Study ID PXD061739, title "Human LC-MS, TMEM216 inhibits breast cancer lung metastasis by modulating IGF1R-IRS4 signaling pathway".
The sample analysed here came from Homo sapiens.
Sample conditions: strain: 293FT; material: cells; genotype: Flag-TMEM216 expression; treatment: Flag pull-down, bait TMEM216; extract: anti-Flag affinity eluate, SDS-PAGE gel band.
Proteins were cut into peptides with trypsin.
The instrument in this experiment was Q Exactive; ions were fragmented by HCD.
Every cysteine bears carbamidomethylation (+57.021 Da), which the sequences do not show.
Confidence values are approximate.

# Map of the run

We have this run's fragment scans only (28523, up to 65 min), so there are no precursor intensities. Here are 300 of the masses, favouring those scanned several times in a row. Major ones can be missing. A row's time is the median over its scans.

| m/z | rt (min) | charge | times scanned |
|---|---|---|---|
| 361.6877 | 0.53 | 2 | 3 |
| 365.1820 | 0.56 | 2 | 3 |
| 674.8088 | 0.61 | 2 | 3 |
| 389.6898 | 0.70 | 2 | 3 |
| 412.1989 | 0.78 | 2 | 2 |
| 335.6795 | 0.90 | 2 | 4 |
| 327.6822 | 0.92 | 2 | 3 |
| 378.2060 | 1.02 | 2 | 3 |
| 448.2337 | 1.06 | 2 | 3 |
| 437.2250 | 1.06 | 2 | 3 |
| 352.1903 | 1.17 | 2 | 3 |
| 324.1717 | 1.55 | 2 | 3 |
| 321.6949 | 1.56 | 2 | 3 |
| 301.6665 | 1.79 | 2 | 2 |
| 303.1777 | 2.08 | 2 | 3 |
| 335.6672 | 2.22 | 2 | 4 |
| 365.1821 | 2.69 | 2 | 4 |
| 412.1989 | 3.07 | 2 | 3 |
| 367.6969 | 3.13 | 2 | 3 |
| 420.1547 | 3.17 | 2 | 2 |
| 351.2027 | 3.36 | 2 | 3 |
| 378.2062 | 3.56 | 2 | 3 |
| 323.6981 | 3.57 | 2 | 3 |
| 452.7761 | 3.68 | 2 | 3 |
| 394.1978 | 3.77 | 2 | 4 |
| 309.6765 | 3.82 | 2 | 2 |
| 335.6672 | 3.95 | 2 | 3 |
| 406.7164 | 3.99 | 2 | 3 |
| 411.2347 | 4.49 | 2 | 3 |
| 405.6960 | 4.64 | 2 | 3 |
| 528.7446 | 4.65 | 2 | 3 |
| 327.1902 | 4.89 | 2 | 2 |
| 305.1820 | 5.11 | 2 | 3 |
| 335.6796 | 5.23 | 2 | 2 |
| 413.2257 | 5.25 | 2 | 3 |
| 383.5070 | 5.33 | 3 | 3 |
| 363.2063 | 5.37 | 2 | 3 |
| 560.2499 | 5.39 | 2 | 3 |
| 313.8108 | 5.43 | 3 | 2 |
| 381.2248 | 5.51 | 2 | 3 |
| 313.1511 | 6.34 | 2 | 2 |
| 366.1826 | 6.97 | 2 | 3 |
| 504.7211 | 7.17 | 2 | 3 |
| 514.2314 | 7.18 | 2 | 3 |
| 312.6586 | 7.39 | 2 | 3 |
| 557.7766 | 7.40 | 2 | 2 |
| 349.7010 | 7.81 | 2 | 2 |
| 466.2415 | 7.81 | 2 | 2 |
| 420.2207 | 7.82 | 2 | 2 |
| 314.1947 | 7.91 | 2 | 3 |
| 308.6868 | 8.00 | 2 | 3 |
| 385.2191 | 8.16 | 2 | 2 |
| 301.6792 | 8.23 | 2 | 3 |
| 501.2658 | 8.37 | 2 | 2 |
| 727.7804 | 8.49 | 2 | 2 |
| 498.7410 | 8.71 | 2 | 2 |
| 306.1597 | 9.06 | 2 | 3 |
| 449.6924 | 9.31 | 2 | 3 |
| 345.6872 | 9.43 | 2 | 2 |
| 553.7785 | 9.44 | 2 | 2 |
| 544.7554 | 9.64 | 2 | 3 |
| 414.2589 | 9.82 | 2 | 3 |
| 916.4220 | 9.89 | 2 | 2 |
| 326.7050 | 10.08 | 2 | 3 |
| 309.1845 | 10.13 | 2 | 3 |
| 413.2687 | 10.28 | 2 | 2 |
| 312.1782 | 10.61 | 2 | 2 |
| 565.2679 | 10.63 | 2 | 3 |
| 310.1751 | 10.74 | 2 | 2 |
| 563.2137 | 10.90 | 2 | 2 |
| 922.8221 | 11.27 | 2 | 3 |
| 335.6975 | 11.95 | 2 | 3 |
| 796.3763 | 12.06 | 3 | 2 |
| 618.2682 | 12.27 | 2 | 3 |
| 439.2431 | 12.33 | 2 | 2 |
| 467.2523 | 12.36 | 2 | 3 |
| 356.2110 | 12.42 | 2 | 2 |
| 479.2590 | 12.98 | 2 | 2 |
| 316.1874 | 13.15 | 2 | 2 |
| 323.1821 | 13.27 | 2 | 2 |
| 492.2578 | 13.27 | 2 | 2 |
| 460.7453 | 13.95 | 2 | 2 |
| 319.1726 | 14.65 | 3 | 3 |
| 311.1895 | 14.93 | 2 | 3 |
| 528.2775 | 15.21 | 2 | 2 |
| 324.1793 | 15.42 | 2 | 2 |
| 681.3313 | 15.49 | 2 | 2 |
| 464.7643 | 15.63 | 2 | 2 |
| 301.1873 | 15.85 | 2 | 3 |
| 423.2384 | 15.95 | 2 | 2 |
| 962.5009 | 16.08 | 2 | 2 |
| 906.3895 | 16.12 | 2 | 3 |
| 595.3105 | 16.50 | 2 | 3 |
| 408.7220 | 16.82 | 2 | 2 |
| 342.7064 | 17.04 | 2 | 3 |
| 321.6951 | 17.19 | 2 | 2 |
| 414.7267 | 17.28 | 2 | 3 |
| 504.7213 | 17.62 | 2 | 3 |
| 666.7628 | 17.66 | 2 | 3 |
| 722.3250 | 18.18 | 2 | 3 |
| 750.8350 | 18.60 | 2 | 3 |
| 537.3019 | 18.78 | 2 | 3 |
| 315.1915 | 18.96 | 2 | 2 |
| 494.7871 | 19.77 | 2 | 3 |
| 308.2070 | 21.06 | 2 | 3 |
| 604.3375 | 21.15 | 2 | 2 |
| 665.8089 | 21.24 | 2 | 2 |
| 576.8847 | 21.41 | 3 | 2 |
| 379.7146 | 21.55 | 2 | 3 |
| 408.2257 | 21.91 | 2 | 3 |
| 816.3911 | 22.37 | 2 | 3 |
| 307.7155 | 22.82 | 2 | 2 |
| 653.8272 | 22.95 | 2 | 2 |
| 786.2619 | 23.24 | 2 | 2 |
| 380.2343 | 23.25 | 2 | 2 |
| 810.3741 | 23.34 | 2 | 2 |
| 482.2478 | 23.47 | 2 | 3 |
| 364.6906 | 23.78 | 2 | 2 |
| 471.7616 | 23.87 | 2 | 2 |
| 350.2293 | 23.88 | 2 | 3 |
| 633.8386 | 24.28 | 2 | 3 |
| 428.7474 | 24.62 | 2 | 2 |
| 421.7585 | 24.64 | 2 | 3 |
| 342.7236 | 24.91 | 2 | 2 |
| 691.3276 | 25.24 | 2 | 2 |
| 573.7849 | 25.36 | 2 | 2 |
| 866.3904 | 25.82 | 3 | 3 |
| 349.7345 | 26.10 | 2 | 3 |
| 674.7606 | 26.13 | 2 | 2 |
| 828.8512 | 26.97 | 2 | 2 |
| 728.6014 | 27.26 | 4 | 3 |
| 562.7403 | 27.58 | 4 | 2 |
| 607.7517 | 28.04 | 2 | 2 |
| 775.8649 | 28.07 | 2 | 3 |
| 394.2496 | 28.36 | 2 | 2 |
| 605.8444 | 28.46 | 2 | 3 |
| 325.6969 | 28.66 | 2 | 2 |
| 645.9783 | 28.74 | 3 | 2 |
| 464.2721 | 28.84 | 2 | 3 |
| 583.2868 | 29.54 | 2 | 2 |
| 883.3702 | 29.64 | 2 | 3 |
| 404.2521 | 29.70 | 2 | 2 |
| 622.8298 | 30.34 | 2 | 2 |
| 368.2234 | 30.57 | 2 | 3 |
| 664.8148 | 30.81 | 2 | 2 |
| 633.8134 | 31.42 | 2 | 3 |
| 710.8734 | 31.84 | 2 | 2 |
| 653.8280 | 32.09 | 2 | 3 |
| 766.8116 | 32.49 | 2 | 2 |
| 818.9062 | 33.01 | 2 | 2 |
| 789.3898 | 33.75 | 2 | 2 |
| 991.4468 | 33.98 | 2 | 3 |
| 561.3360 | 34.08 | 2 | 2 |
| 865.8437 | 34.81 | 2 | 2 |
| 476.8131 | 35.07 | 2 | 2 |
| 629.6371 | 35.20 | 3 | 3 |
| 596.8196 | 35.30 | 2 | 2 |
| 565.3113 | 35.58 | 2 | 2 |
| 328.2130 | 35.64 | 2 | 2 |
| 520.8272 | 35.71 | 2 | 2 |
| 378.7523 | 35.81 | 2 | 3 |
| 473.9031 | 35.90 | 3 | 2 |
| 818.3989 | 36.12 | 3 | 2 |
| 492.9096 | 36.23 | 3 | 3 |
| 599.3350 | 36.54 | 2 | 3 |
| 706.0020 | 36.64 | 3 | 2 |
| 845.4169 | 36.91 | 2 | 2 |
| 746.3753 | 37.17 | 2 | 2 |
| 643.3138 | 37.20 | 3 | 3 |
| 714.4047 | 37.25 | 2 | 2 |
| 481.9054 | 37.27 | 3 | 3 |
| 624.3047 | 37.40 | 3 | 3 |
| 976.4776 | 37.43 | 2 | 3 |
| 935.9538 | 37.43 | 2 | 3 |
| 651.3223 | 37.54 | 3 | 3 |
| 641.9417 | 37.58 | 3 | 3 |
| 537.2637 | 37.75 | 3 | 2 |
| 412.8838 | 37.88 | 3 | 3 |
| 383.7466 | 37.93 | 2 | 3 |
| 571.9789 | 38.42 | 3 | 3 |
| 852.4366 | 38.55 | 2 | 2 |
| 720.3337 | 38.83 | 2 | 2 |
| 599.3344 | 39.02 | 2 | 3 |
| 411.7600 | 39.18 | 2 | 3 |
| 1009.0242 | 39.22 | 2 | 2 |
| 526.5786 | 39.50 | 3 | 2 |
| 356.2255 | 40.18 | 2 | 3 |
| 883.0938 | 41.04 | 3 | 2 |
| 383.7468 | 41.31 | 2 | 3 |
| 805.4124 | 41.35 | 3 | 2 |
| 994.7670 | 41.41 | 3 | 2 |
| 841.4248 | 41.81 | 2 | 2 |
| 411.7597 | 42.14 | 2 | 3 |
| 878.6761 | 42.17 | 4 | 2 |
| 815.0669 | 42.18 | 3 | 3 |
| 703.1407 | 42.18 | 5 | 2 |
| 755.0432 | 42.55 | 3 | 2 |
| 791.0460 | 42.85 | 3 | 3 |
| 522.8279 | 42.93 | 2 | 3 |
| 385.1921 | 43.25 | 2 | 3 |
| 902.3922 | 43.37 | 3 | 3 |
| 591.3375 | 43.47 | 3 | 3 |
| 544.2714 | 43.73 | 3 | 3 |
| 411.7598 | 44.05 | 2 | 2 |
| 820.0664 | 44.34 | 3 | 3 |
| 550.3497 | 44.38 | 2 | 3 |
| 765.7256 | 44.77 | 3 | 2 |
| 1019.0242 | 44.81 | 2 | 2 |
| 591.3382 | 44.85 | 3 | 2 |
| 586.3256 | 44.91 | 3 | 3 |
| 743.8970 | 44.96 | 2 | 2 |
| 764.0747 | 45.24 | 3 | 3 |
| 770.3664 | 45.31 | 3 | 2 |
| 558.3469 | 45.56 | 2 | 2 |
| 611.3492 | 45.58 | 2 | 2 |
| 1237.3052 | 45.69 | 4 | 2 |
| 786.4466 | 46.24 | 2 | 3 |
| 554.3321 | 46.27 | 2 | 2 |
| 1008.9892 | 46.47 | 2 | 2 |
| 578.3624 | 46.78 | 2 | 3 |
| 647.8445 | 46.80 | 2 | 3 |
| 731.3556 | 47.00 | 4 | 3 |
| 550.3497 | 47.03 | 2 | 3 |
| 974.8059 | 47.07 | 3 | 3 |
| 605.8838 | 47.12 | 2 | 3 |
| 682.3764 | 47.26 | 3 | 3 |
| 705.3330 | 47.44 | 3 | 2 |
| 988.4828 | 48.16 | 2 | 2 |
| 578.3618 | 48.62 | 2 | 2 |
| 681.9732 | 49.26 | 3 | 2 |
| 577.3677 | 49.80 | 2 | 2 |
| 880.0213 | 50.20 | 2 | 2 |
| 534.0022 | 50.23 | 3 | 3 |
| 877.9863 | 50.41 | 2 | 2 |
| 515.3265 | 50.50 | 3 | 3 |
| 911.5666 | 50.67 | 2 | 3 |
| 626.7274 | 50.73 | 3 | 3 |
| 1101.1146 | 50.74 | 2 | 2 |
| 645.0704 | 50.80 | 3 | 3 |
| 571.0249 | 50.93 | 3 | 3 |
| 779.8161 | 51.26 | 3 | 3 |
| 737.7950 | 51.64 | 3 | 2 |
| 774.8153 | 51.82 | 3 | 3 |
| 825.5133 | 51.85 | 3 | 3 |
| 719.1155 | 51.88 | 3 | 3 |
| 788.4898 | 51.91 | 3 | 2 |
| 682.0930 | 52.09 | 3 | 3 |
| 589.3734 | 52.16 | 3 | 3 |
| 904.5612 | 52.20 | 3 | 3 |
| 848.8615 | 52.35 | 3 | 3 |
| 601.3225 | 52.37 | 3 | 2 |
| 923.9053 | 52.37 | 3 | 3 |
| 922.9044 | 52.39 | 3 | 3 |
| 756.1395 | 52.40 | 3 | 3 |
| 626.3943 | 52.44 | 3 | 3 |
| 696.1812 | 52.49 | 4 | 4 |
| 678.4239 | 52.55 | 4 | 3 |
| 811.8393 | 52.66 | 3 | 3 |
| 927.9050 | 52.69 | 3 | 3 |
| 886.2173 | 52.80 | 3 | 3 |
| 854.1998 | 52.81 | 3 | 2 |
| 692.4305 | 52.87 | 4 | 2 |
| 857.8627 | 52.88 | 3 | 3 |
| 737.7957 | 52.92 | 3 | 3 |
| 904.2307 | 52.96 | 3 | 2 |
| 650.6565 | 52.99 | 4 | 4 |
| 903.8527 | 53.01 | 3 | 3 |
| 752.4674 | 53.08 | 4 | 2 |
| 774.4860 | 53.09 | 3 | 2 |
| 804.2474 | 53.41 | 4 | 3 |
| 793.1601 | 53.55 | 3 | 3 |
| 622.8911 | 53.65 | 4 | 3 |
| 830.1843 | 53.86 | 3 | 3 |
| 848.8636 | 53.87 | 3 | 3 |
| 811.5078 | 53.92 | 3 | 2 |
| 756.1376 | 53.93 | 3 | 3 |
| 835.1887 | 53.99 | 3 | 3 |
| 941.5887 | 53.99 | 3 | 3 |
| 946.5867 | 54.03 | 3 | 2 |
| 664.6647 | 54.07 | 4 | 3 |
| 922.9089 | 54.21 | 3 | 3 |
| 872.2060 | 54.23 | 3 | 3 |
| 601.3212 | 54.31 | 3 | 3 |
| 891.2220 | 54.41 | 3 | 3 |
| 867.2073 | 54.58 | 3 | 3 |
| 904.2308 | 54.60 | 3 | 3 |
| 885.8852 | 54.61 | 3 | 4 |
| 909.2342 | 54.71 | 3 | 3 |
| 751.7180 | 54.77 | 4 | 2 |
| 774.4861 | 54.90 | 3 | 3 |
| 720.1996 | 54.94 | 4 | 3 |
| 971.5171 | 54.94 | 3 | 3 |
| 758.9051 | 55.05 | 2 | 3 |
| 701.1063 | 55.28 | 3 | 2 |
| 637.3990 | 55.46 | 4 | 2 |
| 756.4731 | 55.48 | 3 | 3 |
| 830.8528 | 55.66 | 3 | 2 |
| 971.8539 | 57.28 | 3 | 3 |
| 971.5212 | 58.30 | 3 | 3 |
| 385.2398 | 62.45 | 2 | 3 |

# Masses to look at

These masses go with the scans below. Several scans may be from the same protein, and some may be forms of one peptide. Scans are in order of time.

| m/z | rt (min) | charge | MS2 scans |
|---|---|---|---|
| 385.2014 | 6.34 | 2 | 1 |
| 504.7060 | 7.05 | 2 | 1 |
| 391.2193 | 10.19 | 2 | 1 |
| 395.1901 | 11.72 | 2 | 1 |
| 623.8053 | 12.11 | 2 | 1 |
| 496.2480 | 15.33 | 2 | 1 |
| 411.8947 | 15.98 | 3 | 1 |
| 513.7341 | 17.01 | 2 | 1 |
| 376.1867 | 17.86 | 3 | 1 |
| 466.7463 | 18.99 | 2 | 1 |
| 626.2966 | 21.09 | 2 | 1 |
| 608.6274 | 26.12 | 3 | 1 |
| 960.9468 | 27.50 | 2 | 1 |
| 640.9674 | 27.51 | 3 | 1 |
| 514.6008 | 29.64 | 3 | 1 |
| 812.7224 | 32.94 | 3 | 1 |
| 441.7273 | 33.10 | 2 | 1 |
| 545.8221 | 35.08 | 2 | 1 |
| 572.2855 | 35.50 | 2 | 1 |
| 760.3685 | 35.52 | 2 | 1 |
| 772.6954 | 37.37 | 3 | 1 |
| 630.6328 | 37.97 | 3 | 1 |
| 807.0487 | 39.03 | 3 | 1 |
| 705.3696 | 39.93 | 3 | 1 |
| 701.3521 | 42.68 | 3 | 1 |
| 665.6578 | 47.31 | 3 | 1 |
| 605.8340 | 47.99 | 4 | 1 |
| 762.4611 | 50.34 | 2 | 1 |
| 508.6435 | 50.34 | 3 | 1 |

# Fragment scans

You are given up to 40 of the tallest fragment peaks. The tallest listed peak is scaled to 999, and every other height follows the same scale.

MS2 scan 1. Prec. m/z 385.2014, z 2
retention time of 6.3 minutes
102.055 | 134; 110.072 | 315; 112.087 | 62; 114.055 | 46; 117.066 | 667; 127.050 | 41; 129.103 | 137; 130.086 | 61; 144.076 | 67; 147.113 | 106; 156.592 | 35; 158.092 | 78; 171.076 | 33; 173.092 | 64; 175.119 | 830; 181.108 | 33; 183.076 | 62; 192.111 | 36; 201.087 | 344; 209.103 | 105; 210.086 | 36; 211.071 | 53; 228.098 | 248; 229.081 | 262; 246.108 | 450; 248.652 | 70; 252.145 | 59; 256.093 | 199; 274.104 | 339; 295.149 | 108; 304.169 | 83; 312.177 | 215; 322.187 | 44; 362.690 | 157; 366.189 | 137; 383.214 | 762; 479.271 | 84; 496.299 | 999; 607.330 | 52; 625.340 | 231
Assigned peaks: 175.119 (y1) | 383.214 (y3) | 496.299 (y4) | 248.652 (y4^2+) | 274.104 (b3) | 158.092 (y1-17) | 366.189 (y3-17) | 479.271 (y4-17) | 256.093 (b3-18) | 102.055 (a1) | 246.108 (a3) | 181.108 (internal-HA-28) | 209.103 (internal-HA) | 322.187 (internal-LHA) | 110.072 (immonium H) | 112.087 (immonium R-17)
Proposed sequence: EGSLHAR 0.50; alternatively EGSLAHR 0.15; alternatively anything else 0.35
The peaks leave doubt about the order of one residue pair.

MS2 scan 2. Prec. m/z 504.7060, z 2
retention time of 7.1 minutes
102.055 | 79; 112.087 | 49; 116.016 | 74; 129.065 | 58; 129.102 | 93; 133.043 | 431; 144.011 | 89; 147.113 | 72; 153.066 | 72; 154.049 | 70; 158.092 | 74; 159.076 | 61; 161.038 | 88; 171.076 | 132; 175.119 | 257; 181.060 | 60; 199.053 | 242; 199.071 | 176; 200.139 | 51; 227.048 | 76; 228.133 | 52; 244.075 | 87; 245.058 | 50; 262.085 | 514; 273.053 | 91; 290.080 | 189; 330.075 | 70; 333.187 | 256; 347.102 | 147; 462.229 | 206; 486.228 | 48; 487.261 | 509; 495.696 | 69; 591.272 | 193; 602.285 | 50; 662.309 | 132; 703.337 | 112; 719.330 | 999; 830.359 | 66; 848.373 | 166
Assigned peaks: 175.119 (y1) | 333.187 (y3) | 462.229 (y4) | 591.272 (y5) | 662.309 (y6) | 719.330 (y7) | 848.373 (y8) | 290.080 (b2) | 347.102 (b3) | 158.092 (y1-17) | 830.359 (y8-18) | 133.043 (a1) | 262.085 (a2) | 495.696 (parent-18^2+) | 129.065 (internal-GA) | 159.076 (internal-GT) | 102.055 (immonium E) | 112.087 (immonium R-17)
Proposed sequence: CEGAEEGTR 0.99

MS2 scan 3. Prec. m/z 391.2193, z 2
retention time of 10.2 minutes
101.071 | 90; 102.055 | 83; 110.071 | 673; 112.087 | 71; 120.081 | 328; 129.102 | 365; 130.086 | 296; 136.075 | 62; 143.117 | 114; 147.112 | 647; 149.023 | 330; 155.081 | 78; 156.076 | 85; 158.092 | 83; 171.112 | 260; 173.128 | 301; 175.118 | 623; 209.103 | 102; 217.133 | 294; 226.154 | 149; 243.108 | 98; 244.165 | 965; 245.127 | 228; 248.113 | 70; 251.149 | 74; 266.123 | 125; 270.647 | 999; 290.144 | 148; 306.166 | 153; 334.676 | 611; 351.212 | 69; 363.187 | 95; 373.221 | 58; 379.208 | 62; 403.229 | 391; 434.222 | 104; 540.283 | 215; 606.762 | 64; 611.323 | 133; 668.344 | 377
Assigned peaks: 175.118 (y1) | 290.144 (y2) | 403.229 (y3) | 540.283 (y4) | 270.647 (y4^2+) | 611.323 (y5) | 306.166 (y5^2+) | 668.344 (y6) | 334.676 (y6^2+) | 171.112 (b2) | 379.208 (b4) | 158.092 (y1-17) | 143.117 (a2) | 351.212 (a4) | 209.103 (internal-AH) | 251.149 (internal-HL) | 266.123 (internal-GAH) | 110.071 (immonium H) | 112.087 (immonium R-17)
Proposed sequence: LGAHLDR 0.99

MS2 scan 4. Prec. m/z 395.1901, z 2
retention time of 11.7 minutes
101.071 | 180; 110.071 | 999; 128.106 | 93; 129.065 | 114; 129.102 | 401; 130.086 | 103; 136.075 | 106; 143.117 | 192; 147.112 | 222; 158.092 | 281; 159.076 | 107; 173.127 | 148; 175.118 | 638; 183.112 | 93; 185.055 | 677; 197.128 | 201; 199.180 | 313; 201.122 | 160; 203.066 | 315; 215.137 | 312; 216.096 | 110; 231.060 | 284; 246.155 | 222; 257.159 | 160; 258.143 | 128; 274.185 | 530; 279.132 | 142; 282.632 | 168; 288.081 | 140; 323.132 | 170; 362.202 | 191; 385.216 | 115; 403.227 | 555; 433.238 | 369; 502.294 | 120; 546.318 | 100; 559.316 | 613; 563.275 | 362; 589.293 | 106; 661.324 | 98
Assigned peaks: 175.118 (y1) | 274.185 (y2) | 502.294 (y4) | 559.316 (y5) | 231.060 (b2) | 288.081 (b3) | 158.092 (y1-17) | 257.159 (y2-17) | 203.066 (a2)
Proposed sequence: DDGLDVR 0.90

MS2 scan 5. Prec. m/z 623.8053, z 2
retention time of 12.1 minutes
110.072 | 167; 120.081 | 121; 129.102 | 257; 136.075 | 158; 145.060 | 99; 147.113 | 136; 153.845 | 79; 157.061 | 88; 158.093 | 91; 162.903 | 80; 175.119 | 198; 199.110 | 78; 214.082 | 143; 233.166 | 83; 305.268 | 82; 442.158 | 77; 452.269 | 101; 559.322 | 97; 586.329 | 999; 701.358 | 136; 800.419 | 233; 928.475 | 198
Assigned peaks: 175.119 (y1) | 586.329 (y5) | 701.358 (y6) | 800.419 (y7) | 928.475 (y9) | 145.060 (b2) | 158.093 (y1-17) | 214.082 (b3-18)
Proposed sequence: GSSSGAVDPSVQR 0.99

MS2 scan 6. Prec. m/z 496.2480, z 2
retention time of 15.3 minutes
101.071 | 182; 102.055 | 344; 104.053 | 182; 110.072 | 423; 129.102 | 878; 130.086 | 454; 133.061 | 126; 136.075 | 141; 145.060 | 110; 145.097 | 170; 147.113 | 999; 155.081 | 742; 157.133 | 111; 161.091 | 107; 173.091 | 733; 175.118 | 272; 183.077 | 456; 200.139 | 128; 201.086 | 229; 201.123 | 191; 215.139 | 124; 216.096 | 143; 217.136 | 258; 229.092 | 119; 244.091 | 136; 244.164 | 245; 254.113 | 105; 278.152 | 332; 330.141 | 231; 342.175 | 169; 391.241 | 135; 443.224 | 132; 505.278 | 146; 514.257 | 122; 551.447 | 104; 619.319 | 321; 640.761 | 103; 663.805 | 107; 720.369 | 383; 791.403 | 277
Assigned peaks: 147.113 (y1) | 278.152 (y2) | 391.241 (y3) | 505.278 (y4) | 619.319 (y5) | 720.369 (y6) | 791.403 (y7) | 201.086 (b2) | 129.102 (y1-18) | 130.086 (y1-17) | 183.077 (b2-18) | 254.113 (b3-18) | 102.055 (a1) | 173.091 (a2) | 216.096 (internal-TN) | 229.092 (internal-NN) | 330.141 (internal-TNN) | 342.175 (internal-NNL) | 443.224 (internal-TNNL) | 104.053 (immonium M)
Proposed sequence: EAATNNLMK 0.99

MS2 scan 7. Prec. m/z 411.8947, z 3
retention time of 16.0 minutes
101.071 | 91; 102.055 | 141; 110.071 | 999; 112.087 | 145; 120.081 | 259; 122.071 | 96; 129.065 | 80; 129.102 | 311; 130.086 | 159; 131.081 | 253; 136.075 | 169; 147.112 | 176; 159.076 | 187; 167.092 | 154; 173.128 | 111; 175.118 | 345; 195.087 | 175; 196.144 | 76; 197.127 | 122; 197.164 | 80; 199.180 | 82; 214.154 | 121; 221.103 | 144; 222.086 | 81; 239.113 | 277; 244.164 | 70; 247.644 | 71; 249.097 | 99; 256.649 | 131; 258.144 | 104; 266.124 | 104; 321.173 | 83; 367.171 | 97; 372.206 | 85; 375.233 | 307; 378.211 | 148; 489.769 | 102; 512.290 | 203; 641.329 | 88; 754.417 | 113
Assigned peaks: 175.118 (y1) | 375.233 (y3) | 512.290 (y4) | 256.649 (y4^2+) | 641.329 (y5) | 321.173 (y5^2+) | 754.417 (y6) | 378.211 (y9^3+) | 239.113 (b2) | 367.171 (b3) | 247.644 (y4-18^2+) | 489.769 (y8-17^2+) | 221.103 (b2-18) | 266.124 (internal-HQ) | 101.071 (immonium Q) | 102.055 (immonium E) | 110.071 (immonium H) | 112.087 (immonium R-17)
Proposed sequence: THQLLEHSLR 0.99

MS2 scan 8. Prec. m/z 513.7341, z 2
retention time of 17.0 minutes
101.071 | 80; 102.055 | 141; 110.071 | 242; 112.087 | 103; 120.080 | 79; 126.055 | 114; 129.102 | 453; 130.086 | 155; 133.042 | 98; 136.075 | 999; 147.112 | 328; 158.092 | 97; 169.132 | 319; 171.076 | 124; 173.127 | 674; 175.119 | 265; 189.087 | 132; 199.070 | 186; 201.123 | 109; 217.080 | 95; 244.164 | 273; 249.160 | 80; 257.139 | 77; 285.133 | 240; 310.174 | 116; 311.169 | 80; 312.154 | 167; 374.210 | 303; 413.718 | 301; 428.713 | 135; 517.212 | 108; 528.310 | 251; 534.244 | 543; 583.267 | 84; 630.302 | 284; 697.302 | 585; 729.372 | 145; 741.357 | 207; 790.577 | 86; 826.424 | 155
Assigned peaks: 175.119 (y1) | 374.210 (y3) | 534.244 (y4) | 697.302 (y5) | 217.080 (b2) | 158.092 (y1-17) | 517.212 (y4-17) | 199.070 (b2-18) | 312.154 (b3-18) | 102.055 (a1) | 189.087 (a2) | 173.127 (internal-SL-28) | 201.123 (internal-SL) | 101.071 (immonium Q) | 112.087 (immonium R-17) | 133.042 (immonium C(cam)) | 136.075 (immonium Y)
Proposed sequence: ESLYCAQR 0.90

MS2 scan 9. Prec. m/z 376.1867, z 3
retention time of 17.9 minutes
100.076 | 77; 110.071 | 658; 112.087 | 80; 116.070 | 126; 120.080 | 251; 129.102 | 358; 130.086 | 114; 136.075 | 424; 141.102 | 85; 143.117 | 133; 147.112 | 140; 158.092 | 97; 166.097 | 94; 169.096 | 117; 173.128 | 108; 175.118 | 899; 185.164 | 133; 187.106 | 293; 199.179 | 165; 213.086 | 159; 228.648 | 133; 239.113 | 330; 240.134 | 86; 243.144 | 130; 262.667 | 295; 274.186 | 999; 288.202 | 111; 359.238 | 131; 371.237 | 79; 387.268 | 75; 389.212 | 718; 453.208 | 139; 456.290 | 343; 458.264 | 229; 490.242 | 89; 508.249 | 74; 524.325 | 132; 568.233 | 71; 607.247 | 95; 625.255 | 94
Against scan 4, the neutral mass is about 337.17 Da heavier. Shared peaks include scan 4's y1 and y2. Moved by the same mass: that scan's b2 to 568.233 (b5 here), b3 to 625.255 (b6 here).
Assigned peaks: 175.118 (y1) | 274.186 (y2) | 389.212 (y3) | 239.113 (b2) | 453.208 (b4) | 568.233 (b5) | 625.255 (b6) | 158.092 (y1-17) | 607.247 (b6-18) | 110.071 (immonium H) | 112.087 (immonium R-17)
Proposed sequence: HTVDDGLDVR 0.99

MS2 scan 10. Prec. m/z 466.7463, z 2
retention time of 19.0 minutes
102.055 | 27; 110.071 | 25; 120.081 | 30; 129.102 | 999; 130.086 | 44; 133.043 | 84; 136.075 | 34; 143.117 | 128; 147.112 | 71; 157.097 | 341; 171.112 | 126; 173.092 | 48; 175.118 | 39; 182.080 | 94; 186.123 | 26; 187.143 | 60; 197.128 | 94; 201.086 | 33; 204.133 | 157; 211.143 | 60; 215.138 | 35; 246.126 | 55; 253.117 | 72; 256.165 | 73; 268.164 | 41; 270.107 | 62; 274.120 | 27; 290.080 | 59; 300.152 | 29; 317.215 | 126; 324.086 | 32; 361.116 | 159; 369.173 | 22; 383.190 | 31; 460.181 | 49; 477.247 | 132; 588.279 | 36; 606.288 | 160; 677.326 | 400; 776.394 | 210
Assigned peaks: 147.112 (y1) | 204.133 (y2) | 317.215 (y3) | 477.247 (y4) | 606.288 (y5) | 677.326 (y6) | 776.394 (y7) | 157.097 (b2) | 256.165 (b3) | 130.086 (y1-17) | 186.123 (y2-18) | 588.279 (y5-18) | 129.102 (a2) | 143.117 (internal-VA-28) | 171.112 (internal-VA) | 173.092 (internal-AE-28) | 201.086 (internal-AE) | 246.126 (internal-CI-28) | 274.120 (internal-CI) | 290.080 (internal-EC) | 300.152 (internal-VAE) | 361.116 (internal-AEC) | 460.181 (internal-VAEC) | 102.055 (immonium E) | 133.043 (immonium C(cam))
Proposed sequence: GVVAECIGK 0.99

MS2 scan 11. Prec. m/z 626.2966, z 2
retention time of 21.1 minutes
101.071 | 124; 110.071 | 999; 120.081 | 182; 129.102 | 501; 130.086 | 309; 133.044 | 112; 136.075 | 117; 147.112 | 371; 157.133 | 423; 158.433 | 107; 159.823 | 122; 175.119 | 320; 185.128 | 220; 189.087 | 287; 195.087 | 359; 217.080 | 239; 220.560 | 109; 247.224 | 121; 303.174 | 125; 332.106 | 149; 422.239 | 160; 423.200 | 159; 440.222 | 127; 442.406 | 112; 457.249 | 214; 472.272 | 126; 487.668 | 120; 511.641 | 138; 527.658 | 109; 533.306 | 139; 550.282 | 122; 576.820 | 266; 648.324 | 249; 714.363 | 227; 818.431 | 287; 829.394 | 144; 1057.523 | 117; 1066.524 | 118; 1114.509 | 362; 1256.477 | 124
Assigned peaks: 175.119 (y1) | 303.174 (y2) | 457.249 (y4) | 714.363 (y6) | 829.394 (y7) | 1057.523 (y9) | 1114.509 (y10) | 195.087 (b2) | 423.200 (b4) | 440.222 (y4-17) | 101.071 (immonium Q) | 110.071 (immonium H)
Proposed sequence: HGEVDAWPGQR 0.99

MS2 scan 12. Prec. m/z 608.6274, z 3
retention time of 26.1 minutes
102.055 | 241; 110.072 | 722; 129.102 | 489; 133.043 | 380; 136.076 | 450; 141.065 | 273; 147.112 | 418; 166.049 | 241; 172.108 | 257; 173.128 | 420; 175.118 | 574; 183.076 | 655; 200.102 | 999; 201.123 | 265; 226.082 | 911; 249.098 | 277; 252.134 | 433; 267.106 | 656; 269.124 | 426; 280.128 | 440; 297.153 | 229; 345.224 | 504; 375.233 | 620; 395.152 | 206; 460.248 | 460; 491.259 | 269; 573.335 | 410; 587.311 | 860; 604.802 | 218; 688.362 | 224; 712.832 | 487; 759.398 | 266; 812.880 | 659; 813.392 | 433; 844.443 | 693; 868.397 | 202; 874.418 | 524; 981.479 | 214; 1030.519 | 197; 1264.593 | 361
Assigned peaks: 175.118 (y1) | 375.233 (y3) | 587.311 (y5) | 844.443 (y8) | 491.259 (y9^2+) | 712.832 (y13^2+) | 812.880 (y15^2+) | 200.102 (b2) | 868.397 (y16-17^2+) | 183.076 (b2-17) | 269.124 (b3-18) | 172.108 (a2) | 173.128 (internal-SL-28) | 201.123 (internal-SL) | 249.098 (internal-EH-18) | 267.106 (internal-EH) | 102.055 (immonium E) | 110.072 (immonium H) | 133.043 (immonium C(cam))
Proposed sequence: AQSLCGPEHSAVPDSLR 0.90

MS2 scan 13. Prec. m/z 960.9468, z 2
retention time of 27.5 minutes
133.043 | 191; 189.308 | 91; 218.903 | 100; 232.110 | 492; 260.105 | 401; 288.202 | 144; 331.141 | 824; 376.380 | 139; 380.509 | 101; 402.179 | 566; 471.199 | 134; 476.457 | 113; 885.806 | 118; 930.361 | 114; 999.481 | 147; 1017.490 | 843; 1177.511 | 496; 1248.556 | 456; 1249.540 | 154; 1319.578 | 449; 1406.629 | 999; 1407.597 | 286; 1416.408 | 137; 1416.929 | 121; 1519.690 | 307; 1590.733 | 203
Assigned peaks: 1017.490 (y10) | 1177.511 (y11) | 1248.556 (y12) | 1319.578 (y13) | 1406.629 (y14) | 1519.690 (y15) | 1590.733 (y16) | 260.105 (b2) | 331.141 (b3) | 402.179 (b4) | 999.481 (y10-18) | 133.043 (a1) | 232.110 (a2)
Proposed sequence: CVAALSAACPQEAASTASR 0.90

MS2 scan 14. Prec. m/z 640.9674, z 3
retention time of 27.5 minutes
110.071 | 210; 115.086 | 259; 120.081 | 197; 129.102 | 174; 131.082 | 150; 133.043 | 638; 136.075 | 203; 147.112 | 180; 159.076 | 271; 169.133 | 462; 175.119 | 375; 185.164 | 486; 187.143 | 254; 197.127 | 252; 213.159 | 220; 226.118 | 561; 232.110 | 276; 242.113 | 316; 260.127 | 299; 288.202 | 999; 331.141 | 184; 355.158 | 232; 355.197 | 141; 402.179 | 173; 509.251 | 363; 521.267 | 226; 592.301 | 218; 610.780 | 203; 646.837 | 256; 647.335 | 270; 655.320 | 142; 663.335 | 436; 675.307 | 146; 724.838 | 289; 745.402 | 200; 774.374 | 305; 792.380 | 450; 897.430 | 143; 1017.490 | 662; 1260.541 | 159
The same neutral mass as scan 13, in a different charge state and at about the same time. Shared peaks include scan 13's b3, b4 and y10.
Assigned peaks: 175.119 (y1) | 521.267 (y5) | 592.301 (y6) | 663.335 (y7) | 792.380 (y8) | 1017.490 (y10) | 509.251 (y10^2+) | 331.141 (b3) | 402.179 (b4) | 774.374 (y8-18) | 655.320 (b7-18) | 133.043 (a1) | 232.110 (a2) | 355.158 (internal-PQE)
Proposed sequence: CVAALSAACPQEAASTASR 0.90

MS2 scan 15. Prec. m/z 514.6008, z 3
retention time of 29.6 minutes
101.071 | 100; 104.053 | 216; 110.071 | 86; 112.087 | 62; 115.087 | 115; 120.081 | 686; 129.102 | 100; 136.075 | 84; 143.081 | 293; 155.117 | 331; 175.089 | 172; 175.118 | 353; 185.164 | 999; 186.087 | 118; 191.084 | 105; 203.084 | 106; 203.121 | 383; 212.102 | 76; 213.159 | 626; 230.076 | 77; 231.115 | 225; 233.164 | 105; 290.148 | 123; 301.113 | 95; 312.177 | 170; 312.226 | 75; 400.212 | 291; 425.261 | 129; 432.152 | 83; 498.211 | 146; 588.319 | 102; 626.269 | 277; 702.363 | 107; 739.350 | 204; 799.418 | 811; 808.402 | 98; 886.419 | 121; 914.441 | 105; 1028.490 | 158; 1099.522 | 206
Assigned peaks: 175.118 (y1) | 312.177 (y2) | 425.261 (y3) | 588.319 (y4) | 702.363 (y5) | 799.418 (y6) | 400.212 (y6^2+) | 914.441 (y7) | 1028.490 (y8) | 1099.522 (y9) | 213.159 (b2) | 312.226 (b3) | 185.164 (a2) | 175.089 (internal-MA-28) | 186.087 (internal-AN) | 203.084 (internal-MA) | 203.121 (internal-VM-28) | 212.102 (internal-PN) | 230.076 (internal-ND) | 231.115 (internal-VM) | 301.113 (internal-AND) | 432.152 (internal-MAND) | 104.053 (immonium M) | 110.071 (immonium H) | 112.087 (immonium R-17) | 136.075 (immonium Y)
Proposed sequence: VLVMANDPNYLHR 0.99

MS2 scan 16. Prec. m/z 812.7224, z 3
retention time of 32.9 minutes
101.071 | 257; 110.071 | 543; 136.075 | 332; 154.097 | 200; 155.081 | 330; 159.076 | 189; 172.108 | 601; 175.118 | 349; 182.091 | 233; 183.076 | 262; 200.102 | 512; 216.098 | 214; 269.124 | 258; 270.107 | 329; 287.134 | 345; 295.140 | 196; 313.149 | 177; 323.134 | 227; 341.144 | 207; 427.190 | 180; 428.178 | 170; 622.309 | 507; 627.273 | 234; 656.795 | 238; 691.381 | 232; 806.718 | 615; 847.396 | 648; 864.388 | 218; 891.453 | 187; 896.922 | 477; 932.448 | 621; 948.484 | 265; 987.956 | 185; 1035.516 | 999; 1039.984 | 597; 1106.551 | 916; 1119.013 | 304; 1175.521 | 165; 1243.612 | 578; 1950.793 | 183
Assigned peaks: 175.118 (y1) | 691.381 (y6) | 891.453 (y8) | 948.484 (y9) | 1035.516 (y10) | 1106.551 (y11) | 1243.612 (y12) | 622.309 (y12^2+) | 847.396 (y16^2+) | 896.922 (y17^2+) | 932.448 (y18^2+) | 1039.984 (y20^2+) | 1119.013 (y22^2+) | 200.102 (b2) | 287.134 (b3) | 987.956 (y19-17^2+) | 182.091 (b2-18) | 183.076 (b2-17) | 269.124 (b3-18) | 270.107 (b3-17) | 341.144 (b4-17) | 427.190 (b5-18) | 428.178 (b5-17) | 627.273 (b7-17) | 1175.521 (b12-18) | 656.795 (b13-18^2+) | 864.388 (b18-18^2+) | 101.071 (a1) | 172.108 (a2) | 806.718 (parent-18^3+) | 159.076 (internal-AS) | 216.098 (internal-SQ) | 110.071 (immonium H) | 136.075 (immonium Y)
Proposed sequence: QASASQAVGETYHASGAELAGFQR 0.99

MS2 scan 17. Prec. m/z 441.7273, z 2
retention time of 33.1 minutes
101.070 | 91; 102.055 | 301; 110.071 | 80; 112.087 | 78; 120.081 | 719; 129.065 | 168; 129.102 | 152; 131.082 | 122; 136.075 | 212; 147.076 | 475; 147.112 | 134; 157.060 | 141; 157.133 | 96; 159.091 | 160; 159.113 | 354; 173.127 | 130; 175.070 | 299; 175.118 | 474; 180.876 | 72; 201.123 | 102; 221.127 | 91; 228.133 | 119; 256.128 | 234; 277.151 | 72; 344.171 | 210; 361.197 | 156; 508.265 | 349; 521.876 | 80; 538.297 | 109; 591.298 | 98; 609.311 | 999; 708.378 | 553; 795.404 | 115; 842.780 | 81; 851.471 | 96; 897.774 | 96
Assigned peaks: 175.118 (y1) | 361.197 (y2) | 508.265 (y3) | 609.311 (y4) | 708.378 (y5) | 795.404 (y6) | 175.070 (b2) | 344.171 (y2-17) | 591.298 (y4-18) | 157.060 (b2-18) | 256.128 (b3-18) | 147.076 (a2) | 173.127 (internal-VT-28) | 201.123 (internal-VT) | 112.087 (immonium R-17) | 120.081 (immonium F) | 159.091 (immonium W)
Proposed sequence: SSVTFWR 0.99

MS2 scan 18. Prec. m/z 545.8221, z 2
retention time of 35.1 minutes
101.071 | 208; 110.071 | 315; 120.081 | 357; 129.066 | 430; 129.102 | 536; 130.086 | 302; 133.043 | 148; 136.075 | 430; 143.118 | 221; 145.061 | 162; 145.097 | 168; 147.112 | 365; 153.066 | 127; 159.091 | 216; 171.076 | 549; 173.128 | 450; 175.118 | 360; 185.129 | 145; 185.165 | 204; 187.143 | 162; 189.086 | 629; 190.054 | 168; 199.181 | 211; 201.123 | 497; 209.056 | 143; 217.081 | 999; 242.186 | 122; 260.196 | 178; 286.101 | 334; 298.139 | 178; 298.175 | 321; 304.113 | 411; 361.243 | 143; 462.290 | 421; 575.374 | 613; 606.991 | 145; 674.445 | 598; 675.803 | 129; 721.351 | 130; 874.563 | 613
Assigned peaks: 147.112 (y1) | 260.196 (y2) | 361.243 (y3) | 462.290 (y4) | 575.374 (y5) | 674.445 (y6) | 874.563 (y8) | 217.081 (b2) | 304.113 (b3) | 129.102 (y1-18) | 130.086 (y1-17) | 242.186 (y2-18) | 286.101 (b3-18) | 189.086 (a2) | 173.128 (internal-SL-28) | 201.123 (internal-SL)
Proposed sequence: TDSLVLTTLK 0.99

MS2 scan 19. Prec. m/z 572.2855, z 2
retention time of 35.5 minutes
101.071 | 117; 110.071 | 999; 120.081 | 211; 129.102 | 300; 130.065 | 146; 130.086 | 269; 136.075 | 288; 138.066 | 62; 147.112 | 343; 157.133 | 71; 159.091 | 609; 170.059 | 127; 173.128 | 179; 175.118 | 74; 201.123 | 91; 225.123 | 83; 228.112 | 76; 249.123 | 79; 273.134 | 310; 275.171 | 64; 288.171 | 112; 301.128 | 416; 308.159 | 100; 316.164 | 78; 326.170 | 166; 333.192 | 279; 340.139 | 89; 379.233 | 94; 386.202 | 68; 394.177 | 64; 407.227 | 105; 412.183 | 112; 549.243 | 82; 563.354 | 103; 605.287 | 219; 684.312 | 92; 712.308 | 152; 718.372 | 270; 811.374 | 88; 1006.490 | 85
Assigned peaks: 147.112 (y1) | 333.192 (y2) | 1006.490 (y7) | 301.128 (b2) | 549.243 (b4) | 712.308 (b5) | 811.374 (b6) | 129.102 (y1-18) | 130.086 (y1-17) | 316.164 (y2-17) | 273.134 (a2) | 684.312 (a5) | 249.123 (internal-TF) | 394.177 (internal-YTF-18) | 412.183 (internal-YTF) | 110.071 (immonium H) | 120.081 (immonium F) | 136.075 (immonium Y) | 159.091 (immonium W)
Proposed sequence: HYTFYVWK 0.99

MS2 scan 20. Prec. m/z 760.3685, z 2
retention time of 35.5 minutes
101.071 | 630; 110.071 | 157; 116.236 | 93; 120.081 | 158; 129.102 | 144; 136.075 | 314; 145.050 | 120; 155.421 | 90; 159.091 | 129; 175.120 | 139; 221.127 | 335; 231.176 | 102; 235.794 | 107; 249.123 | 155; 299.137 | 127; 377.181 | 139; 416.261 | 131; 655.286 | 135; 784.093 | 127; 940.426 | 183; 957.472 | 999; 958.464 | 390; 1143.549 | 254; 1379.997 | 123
Assigned peaks: 175.120 (y1) | 416.261 (y3) | 957.472 (y8) | 1143.549 (y9) | 249.123 (b2) | 377.181 (b3) | 221.127 (a2) | 101.071 (immonium Q) | 120.081 (immonium F) | 159.091 (immonium W)
Proposed sequence: TFQWPNSQDIQR 0.90

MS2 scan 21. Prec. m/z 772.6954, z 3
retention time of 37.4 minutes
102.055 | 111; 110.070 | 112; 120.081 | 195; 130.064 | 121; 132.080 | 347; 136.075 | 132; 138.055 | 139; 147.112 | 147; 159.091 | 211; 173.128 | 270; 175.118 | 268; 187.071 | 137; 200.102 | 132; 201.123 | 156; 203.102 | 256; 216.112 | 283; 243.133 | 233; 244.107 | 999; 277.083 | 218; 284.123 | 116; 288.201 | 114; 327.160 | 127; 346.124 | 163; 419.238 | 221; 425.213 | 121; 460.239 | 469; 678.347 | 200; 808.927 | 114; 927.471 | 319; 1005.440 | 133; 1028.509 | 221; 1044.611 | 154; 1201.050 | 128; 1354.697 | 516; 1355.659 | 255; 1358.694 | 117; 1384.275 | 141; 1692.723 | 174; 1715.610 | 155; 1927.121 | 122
Assigned peaks: 175.118 (y1) | 288.201 (y2) | 419.238 (y3) | 927.471 (y8) | 1028.509 (y9) | 1354.697 (y12) | 244.107 (b2) | 216.112 (a2) | 102.055 (immonium E) | 110.070 (immonium H) | 159.091 (immonium W)
Proposed sequence: GWLEAM(+15.99)EEPTQTGSNLHMLR 0.90

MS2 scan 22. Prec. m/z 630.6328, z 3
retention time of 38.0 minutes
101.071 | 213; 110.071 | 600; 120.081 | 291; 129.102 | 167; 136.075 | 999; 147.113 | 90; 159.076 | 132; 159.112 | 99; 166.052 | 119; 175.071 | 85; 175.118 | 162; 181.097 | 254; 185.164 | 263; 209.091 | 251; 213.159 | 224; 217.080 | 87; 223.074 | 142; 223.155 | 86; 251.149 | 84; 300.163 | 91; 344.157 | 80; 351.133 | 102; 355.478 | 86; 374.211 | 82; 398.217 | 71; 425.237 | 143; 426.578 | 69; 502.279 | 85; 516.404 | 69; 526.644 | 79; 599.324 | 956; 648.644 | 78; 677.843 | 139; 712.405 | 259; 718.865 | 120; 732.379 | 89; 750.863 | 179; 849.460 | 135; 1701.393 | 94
Assigned peaks: 175.118 (y1) | 374.211 (y3) | 502.279 (y4) | 599.324 (y5) | 300.163 (y5^2+) | 712.405 (y6) | 849.460 (y7) | 425.237 (y7^2+) | 750.863 (y12^2+) | 718.865 (y12-64^2+) | 209.091 (b2-18) | 223.155 (internal-HL-28) | 251.149 (internal-HL) | 398.217 (internal-IFH) | 101.071 (immonium Q) | 110.071 (immonium H) | 120.081 (immonium F) | 136.075 (immonium Y)
Proposed sequence: EPYM(+15.99)DEIFHLPQAQR 0.99

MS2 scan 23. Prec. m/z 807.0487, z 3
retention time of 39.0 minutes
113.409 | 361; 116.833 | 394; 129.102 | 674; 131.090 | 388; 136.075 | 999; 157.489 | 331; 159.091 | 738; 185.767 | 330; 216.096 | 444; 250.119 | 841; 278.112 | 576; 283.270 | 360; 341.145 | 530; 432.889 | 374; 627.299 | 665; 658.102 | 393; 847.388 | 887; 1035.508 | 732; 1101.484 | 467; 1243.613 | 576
Compared with scan 16, the neutral mass is about 17.02 Da lighter. The peaks in common include scan 16's y10, y12 and y16^2+.
Assigned peaks: 1035.508 (y10) | 1243.613 (y12) | 847.388 (y16^2+) | 341.145 (b4) | 216.096 (internal-ASG) | 136.075 (immonium Y)
Proposed sequence: (-17.03)-QASASQAVGETYHASGAELAGFQR 0.60; alternatively anything else 0.40

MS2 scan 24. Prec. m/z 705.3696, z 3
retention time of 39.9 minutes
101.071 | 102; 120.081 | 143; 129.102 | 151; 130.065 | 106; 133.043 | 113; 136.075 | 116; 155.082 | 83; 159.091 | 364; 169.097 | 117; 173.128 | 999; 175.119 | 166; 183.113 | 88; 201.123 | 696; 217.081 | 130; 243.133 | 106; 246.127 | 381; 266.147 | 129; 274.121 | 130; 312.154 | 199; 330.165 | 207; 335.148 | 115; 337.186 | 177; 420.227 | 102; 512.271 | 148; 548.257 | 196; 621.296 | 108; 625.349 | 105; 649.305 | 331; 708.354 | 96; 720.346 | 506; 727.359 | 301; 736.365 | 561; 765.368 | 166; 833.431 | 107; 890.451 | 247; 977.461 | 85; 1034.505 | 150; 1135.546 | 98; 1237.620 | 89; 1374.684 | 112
Assigned peaks: 175.119 (y1) | 335.148 (y2) | 548.257 (y4) | 649.305 (y5) | 720.346 (y6) | 833.431 (y7) | 890.451 (y8) | 1034.505 (y10) | 1135.546 (y11) | 1374.684 (y14) | 736.365 (y15^2+) | 201.123 (b2) | 727.359 (y15-18^2+) | 183.113 (b2-18) | 512.271 (b5-18) | 625.349 (b6-18) | 173.128 (a2) | 169.097 (internal-PA) | 217.081 (internal-SE) | 243.133 (internal-EL) | 266.147 (internal-PPA) | 312.154 (internal-LSE-18) | 330.165 (internal-LSE) | 337.186 (internal-PPAA) | 133.043 (immonium C(cam))
Proposed sequence: TVLSELPPAATGSGLATNVCR 0.99

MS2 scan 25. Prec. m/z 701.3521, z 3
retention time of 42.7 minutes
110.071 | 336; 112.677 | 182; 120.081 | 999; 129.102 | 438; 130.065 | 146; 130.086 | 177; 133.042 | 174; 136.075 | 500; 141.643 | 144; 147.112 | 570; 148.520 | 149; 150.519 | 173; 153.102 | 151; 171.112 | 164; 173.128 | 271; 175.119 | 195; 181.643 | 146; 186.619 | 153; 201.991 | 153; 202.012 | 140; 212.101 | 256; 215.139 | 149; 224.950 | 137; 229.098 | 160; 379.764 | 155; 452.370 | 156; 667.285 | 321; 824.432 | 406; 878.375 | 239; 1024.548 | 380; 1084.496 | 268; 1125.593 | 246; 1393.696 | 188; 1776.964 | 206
Assigned peaks: 147.112 (y1) | 824.432 (y6) | 1024.548 (y8) | 1125.593 (y9) | 667.285 (b6) | 878.375 (b8) | 129.102 (y1-18) | 130.086 (y1-17) | 110.071 (immonium H) | 133.042 (immonium C(cam)) | 136.075 (immonium Y)
Proposed sequence: EM(+15.99)GPHVPNVTSLCLQYIK 0.90

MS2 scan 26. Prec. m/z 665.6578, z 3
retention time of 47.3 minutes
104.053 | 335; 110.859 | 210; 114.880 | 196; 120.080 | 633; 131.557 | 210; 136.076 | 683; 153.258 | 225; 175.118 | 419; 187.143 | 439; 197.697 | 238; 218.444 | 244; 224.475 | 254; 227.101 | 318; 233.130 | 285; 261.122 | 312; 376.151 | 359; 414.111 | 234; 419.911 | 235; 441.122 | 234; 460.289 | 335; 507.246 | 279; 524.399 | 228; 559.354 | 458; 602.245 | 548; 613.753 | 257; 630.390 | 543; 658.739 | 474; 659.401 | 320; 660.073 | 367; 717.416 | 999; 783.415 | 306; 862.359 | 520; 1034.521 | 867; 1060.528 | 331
Assigned peaks: 175.118 (y1) | 460.289 (y4) | 559.354 (y5) | 630.390 (y6) | 717.416 (y7) | 1034.521 (y10) | 261.122 (b2) | 376.151 (b3) | 602.245 (b5) | 862.359 (b7) | 233.130 (a2) | 227.101 (internal-PE) | 104.053 (immonium M) | 136.076 (immonium Y)
Proposed sequence: M(+15.99)LDPEPYVGEMSAVTLAR 0.99

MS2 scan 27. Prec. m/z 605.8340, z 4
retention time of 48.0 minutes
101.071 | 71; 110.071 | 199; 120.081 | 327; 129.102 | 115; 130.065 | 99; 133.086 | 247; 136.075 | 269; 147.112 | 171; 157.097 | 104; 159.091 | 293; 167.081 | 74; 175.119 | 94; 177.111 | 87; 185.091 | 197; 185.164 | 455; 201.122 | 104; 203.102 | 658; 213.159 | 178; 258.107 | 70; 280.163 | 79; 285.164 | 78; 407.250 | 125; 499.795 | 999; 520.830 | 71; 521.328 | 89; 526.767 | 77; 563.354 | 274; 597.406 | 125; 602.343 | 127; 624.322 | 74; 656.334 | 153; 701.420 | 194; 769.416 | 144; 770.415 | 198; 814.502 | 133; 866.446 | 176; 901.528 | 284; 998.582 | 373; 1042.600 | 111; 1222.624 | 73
Assigned peaks: 175.119 (y1) | 597.406 (y5) | 1042.600 (y9) | 201.122 (b2) | 656.334 (b6) | 769.416 (b7) | 110.071 (immonium H) | 120.081 (immonium F)
Proposed sequence: ISSRPDLLPDFHCTLAPVLIR 0.90

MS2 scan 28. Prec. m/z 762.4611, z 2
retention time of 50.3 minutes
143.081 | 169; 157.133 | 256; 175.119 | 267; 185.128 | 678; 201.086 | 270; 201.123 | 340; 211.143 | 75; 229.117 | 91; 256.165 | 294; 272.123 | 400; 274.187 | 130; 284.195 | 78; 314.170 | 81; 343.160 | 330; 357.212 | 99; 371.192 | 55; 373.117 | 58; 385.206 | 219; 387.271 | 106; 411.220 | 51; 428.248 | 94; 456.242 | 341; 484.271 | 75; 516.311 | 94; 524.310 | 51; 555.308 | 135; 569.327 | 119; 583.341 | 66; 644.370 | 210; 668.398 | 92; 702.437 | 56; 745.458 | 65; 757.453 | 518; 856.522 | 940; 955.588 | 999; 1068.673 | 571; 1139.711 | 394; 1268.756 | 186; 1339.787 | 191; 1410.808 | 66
Assigned peaks: 175.119 (y1) | 274.187 (y2) | 387.271 (y3) | 516.311 (y4) | 644.370 (y5) | 757.453 (y6) | 856.522 (y7) | 955.588 (y8) | 1068.673 (y9) | 1139.711 (y10) | 1268.756 (y11) | 1339.787 (y12) | 185.128 (b2) | 256.165 (b3) | 385.206 (b4) | 456.242 (b5) | 569.327 (b6) | 668.398 (b7) | 157.133 (a2) | 357.212 (a4) | 428.248 (a5) | 143.081 (internal-AA) | 201.086 (internal-AE) | 272.123 (internal-AAE) | 284.195 (internal-ALV) | 314.170 (internal-EAL) | 343.160 (internal-AAEA) | 371.192 (internal-LQE) | 484.271 (internal-LQEL)
Proposed sequence: IAAEALVVLQELVR 0.99

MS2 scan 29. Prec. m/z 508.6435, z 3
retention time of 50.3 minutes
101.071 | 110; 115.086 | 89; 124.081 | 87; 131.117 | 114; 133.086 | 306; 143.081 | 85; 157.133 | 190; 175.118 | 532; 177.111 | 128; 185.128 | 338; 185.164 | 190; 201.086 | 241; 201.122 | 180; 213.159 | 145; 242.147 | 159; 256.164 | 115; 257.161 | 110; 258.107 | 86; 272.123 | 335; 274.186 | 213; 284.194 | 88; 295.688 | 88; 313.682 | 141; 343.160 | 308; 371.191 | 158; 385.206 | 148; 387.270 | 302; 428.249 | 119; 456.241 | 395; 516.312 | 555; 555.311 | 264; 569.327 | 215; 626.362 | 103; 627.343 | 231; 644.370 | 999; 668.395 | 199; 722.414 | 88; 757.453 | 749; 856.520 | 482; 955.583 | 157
Same neutral mass as scan 28, at another charge and at about the same time. Shared peaks include scan 28's y1, y2, y3, y4, y5, y6, y7 and y8.
Assigned peaks: 175.118 (y1) | 274.186 (y2) | 387.270 (y3) | 516.312 (y4) | 644.370 (y5) | 757.453 (y6) | 856.520 (y7) | 955.583 (y8) | 185.128 (b2) | 256.164 (b3) | 385.206 (b4) | 456.241 (b5) | 569.327 (b6) | 668.395 (b7) | 257.161 (y2-17) | 626.362 (y5-18) | 627.343 (y5-17) | 313.682 (y5-18^2+) | 157.133 (a2) | 428.249 (a5) | 115.086 (internal-AA-28) | 143.081 (internal-AA) | 185.164 (internal-LV-28) | 201.086 (internal-AE) | 213.159 (internal-LV) | 242.147 (internal-LQ) | 258.107 (internal-QE) | 272.123 (internal-AAE) | 284.194 (internal-ALV) | 343.160 (internal-AAEA) | 371.191 (internal-LQE) | 101.071 (immonium Q)
Proposed sequence: IAAEALVVLQELVR 0.99

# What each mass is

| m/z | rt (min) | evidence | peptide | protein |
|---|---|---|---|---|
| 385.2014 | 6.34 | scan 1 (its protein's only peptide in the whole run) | EGSLHAR (only a guess) | RYR2 (or a close relative), if the peptide is right (rests on one peptide) |
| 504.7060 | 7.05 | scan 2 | CEGAEEGTR | CAND2 |
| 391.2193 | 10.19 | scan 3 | LGAHLDR | CAND2 (or a close relative) |
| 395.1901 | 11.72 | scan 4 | DDGLDVR | CAND2 (or a close relative) |
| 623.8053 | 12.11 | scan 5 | GSSSGAVDPSVQR | SREBF2 |
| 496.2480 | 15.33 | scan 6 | EAATNNLMK | PPP2R1B |
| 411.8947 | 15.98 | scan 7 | THQLLEHSLR | SREBF2 |
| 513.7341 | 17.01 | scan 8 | ESLYCAQR | SREBF2 |
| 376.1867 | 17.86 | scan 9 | HTVDDGLDVR | CAND2 |
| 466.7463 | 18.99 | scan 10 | GVVAECIGK | CAND2 |
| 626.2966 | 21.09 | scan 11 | HGEVDAWPGQR | SREBF2 |
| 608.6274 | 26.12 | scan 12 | AQSLCGPEHSAVPDSLR | SREBF2 |
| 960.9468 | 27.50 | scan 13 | CVAALSAACPQEAASTASR | CAND2 |
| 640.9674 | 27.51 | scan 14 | CVAALSAACPQEAASTASR | CAND2 |
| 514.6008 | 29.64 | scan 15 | VLVMANDPNYLHR | PPP2R1B |
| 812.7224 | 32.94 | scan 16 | QASASQAVGETYHASGAELAGFQR | SREBF2 |
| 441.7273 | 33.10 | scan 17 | SSVTFWR | SREBF2 |
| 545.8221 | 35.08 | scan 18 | TDSLVLTTLK | SREBF2 |
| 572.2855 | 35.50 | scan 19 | HYTFYVWK | ALG10 (or a close relative) |
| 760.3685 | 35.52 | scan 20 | TFQWPNSQDIQR | ALG10 (or a close relative) |
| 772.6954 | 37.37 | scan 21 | GWLEAM(+15.99)EEPTQTGSNLHMLR | CAND2 |
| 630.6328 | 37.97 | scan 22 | EPYM(+15.99)DEIFHLPQAQR | ALG10 (or a close relative) |
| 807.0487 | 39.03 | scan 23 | (-17.03)-QASASQAVGETYHASGAELAGFQR (uncertain) | SREBF2, if the peptide is right |
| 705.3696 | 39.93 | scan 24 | TVLSELPPAATGSGLATNVCR | CAND2 |
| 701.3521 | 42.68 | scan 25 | EM(+15.99)GPHVPNVTSLCLQYIK | CAND2 |
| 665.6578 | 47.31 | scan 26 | M(+15.99)LDPEPYVGEMSAVTLAR | CAND2 |
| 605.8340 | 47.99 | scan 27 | ISSRPDLLPDFHCTLAPVLIR | CAND2 |
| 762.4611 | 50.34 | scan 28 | IAAEALVVLQELVR | CAND2 |
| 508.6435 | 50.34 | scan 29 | IAAEALVVLQELVR | CAND2 |

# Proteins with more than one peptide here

- Scans 2, 3, 4, 9, 10, 13, 14, 21, 24, 25, 26, 27, 28 and 29: 12 peptides of Cullin-associated NEDD8-dissociated protein 2 (CAND2, O75155). These scans cover residues 112-132, 252-258, 292-309, 363-383, 412-431, 537-550, 560-577, 807-825, 945-962 and 1078-1087 of its 1236 residues. 2 of the peptides could also come from a close relative.
- Scans 5, 7, 8, 11, 12, 16, 17 and 18: 8 peptides of Sterol regulatory element-binding protein 2 (SREBF2, Q12772). These scans cover residues 78-90, 250-259, 570-576, 743-759, 783-790, 990-1013, 1050-1059 and 1068-1078 of its 1141 residues. Scan 23 may belong here too.
- Scans 6 and 15: 2 peptides of Serine/threonine-protein phosphatase 2A 65 kDa regulatory subunit A beta isoform (PPP2R1B, P30154). These scans cover residues 472-480 and 498-510 of its 601 residues.
- Scans 19, 20 and 22: 3 peptides of Dol-P-Glc:Glc(2)Man(9)GlcNAc(2)-PP-Dol alpha-1,2-glucosyltransferase (ALG10, Q5BKT4). These scans cover residues 33-47, 353-360 and 459-470 of its 473 residues. Each could also come from a close relative.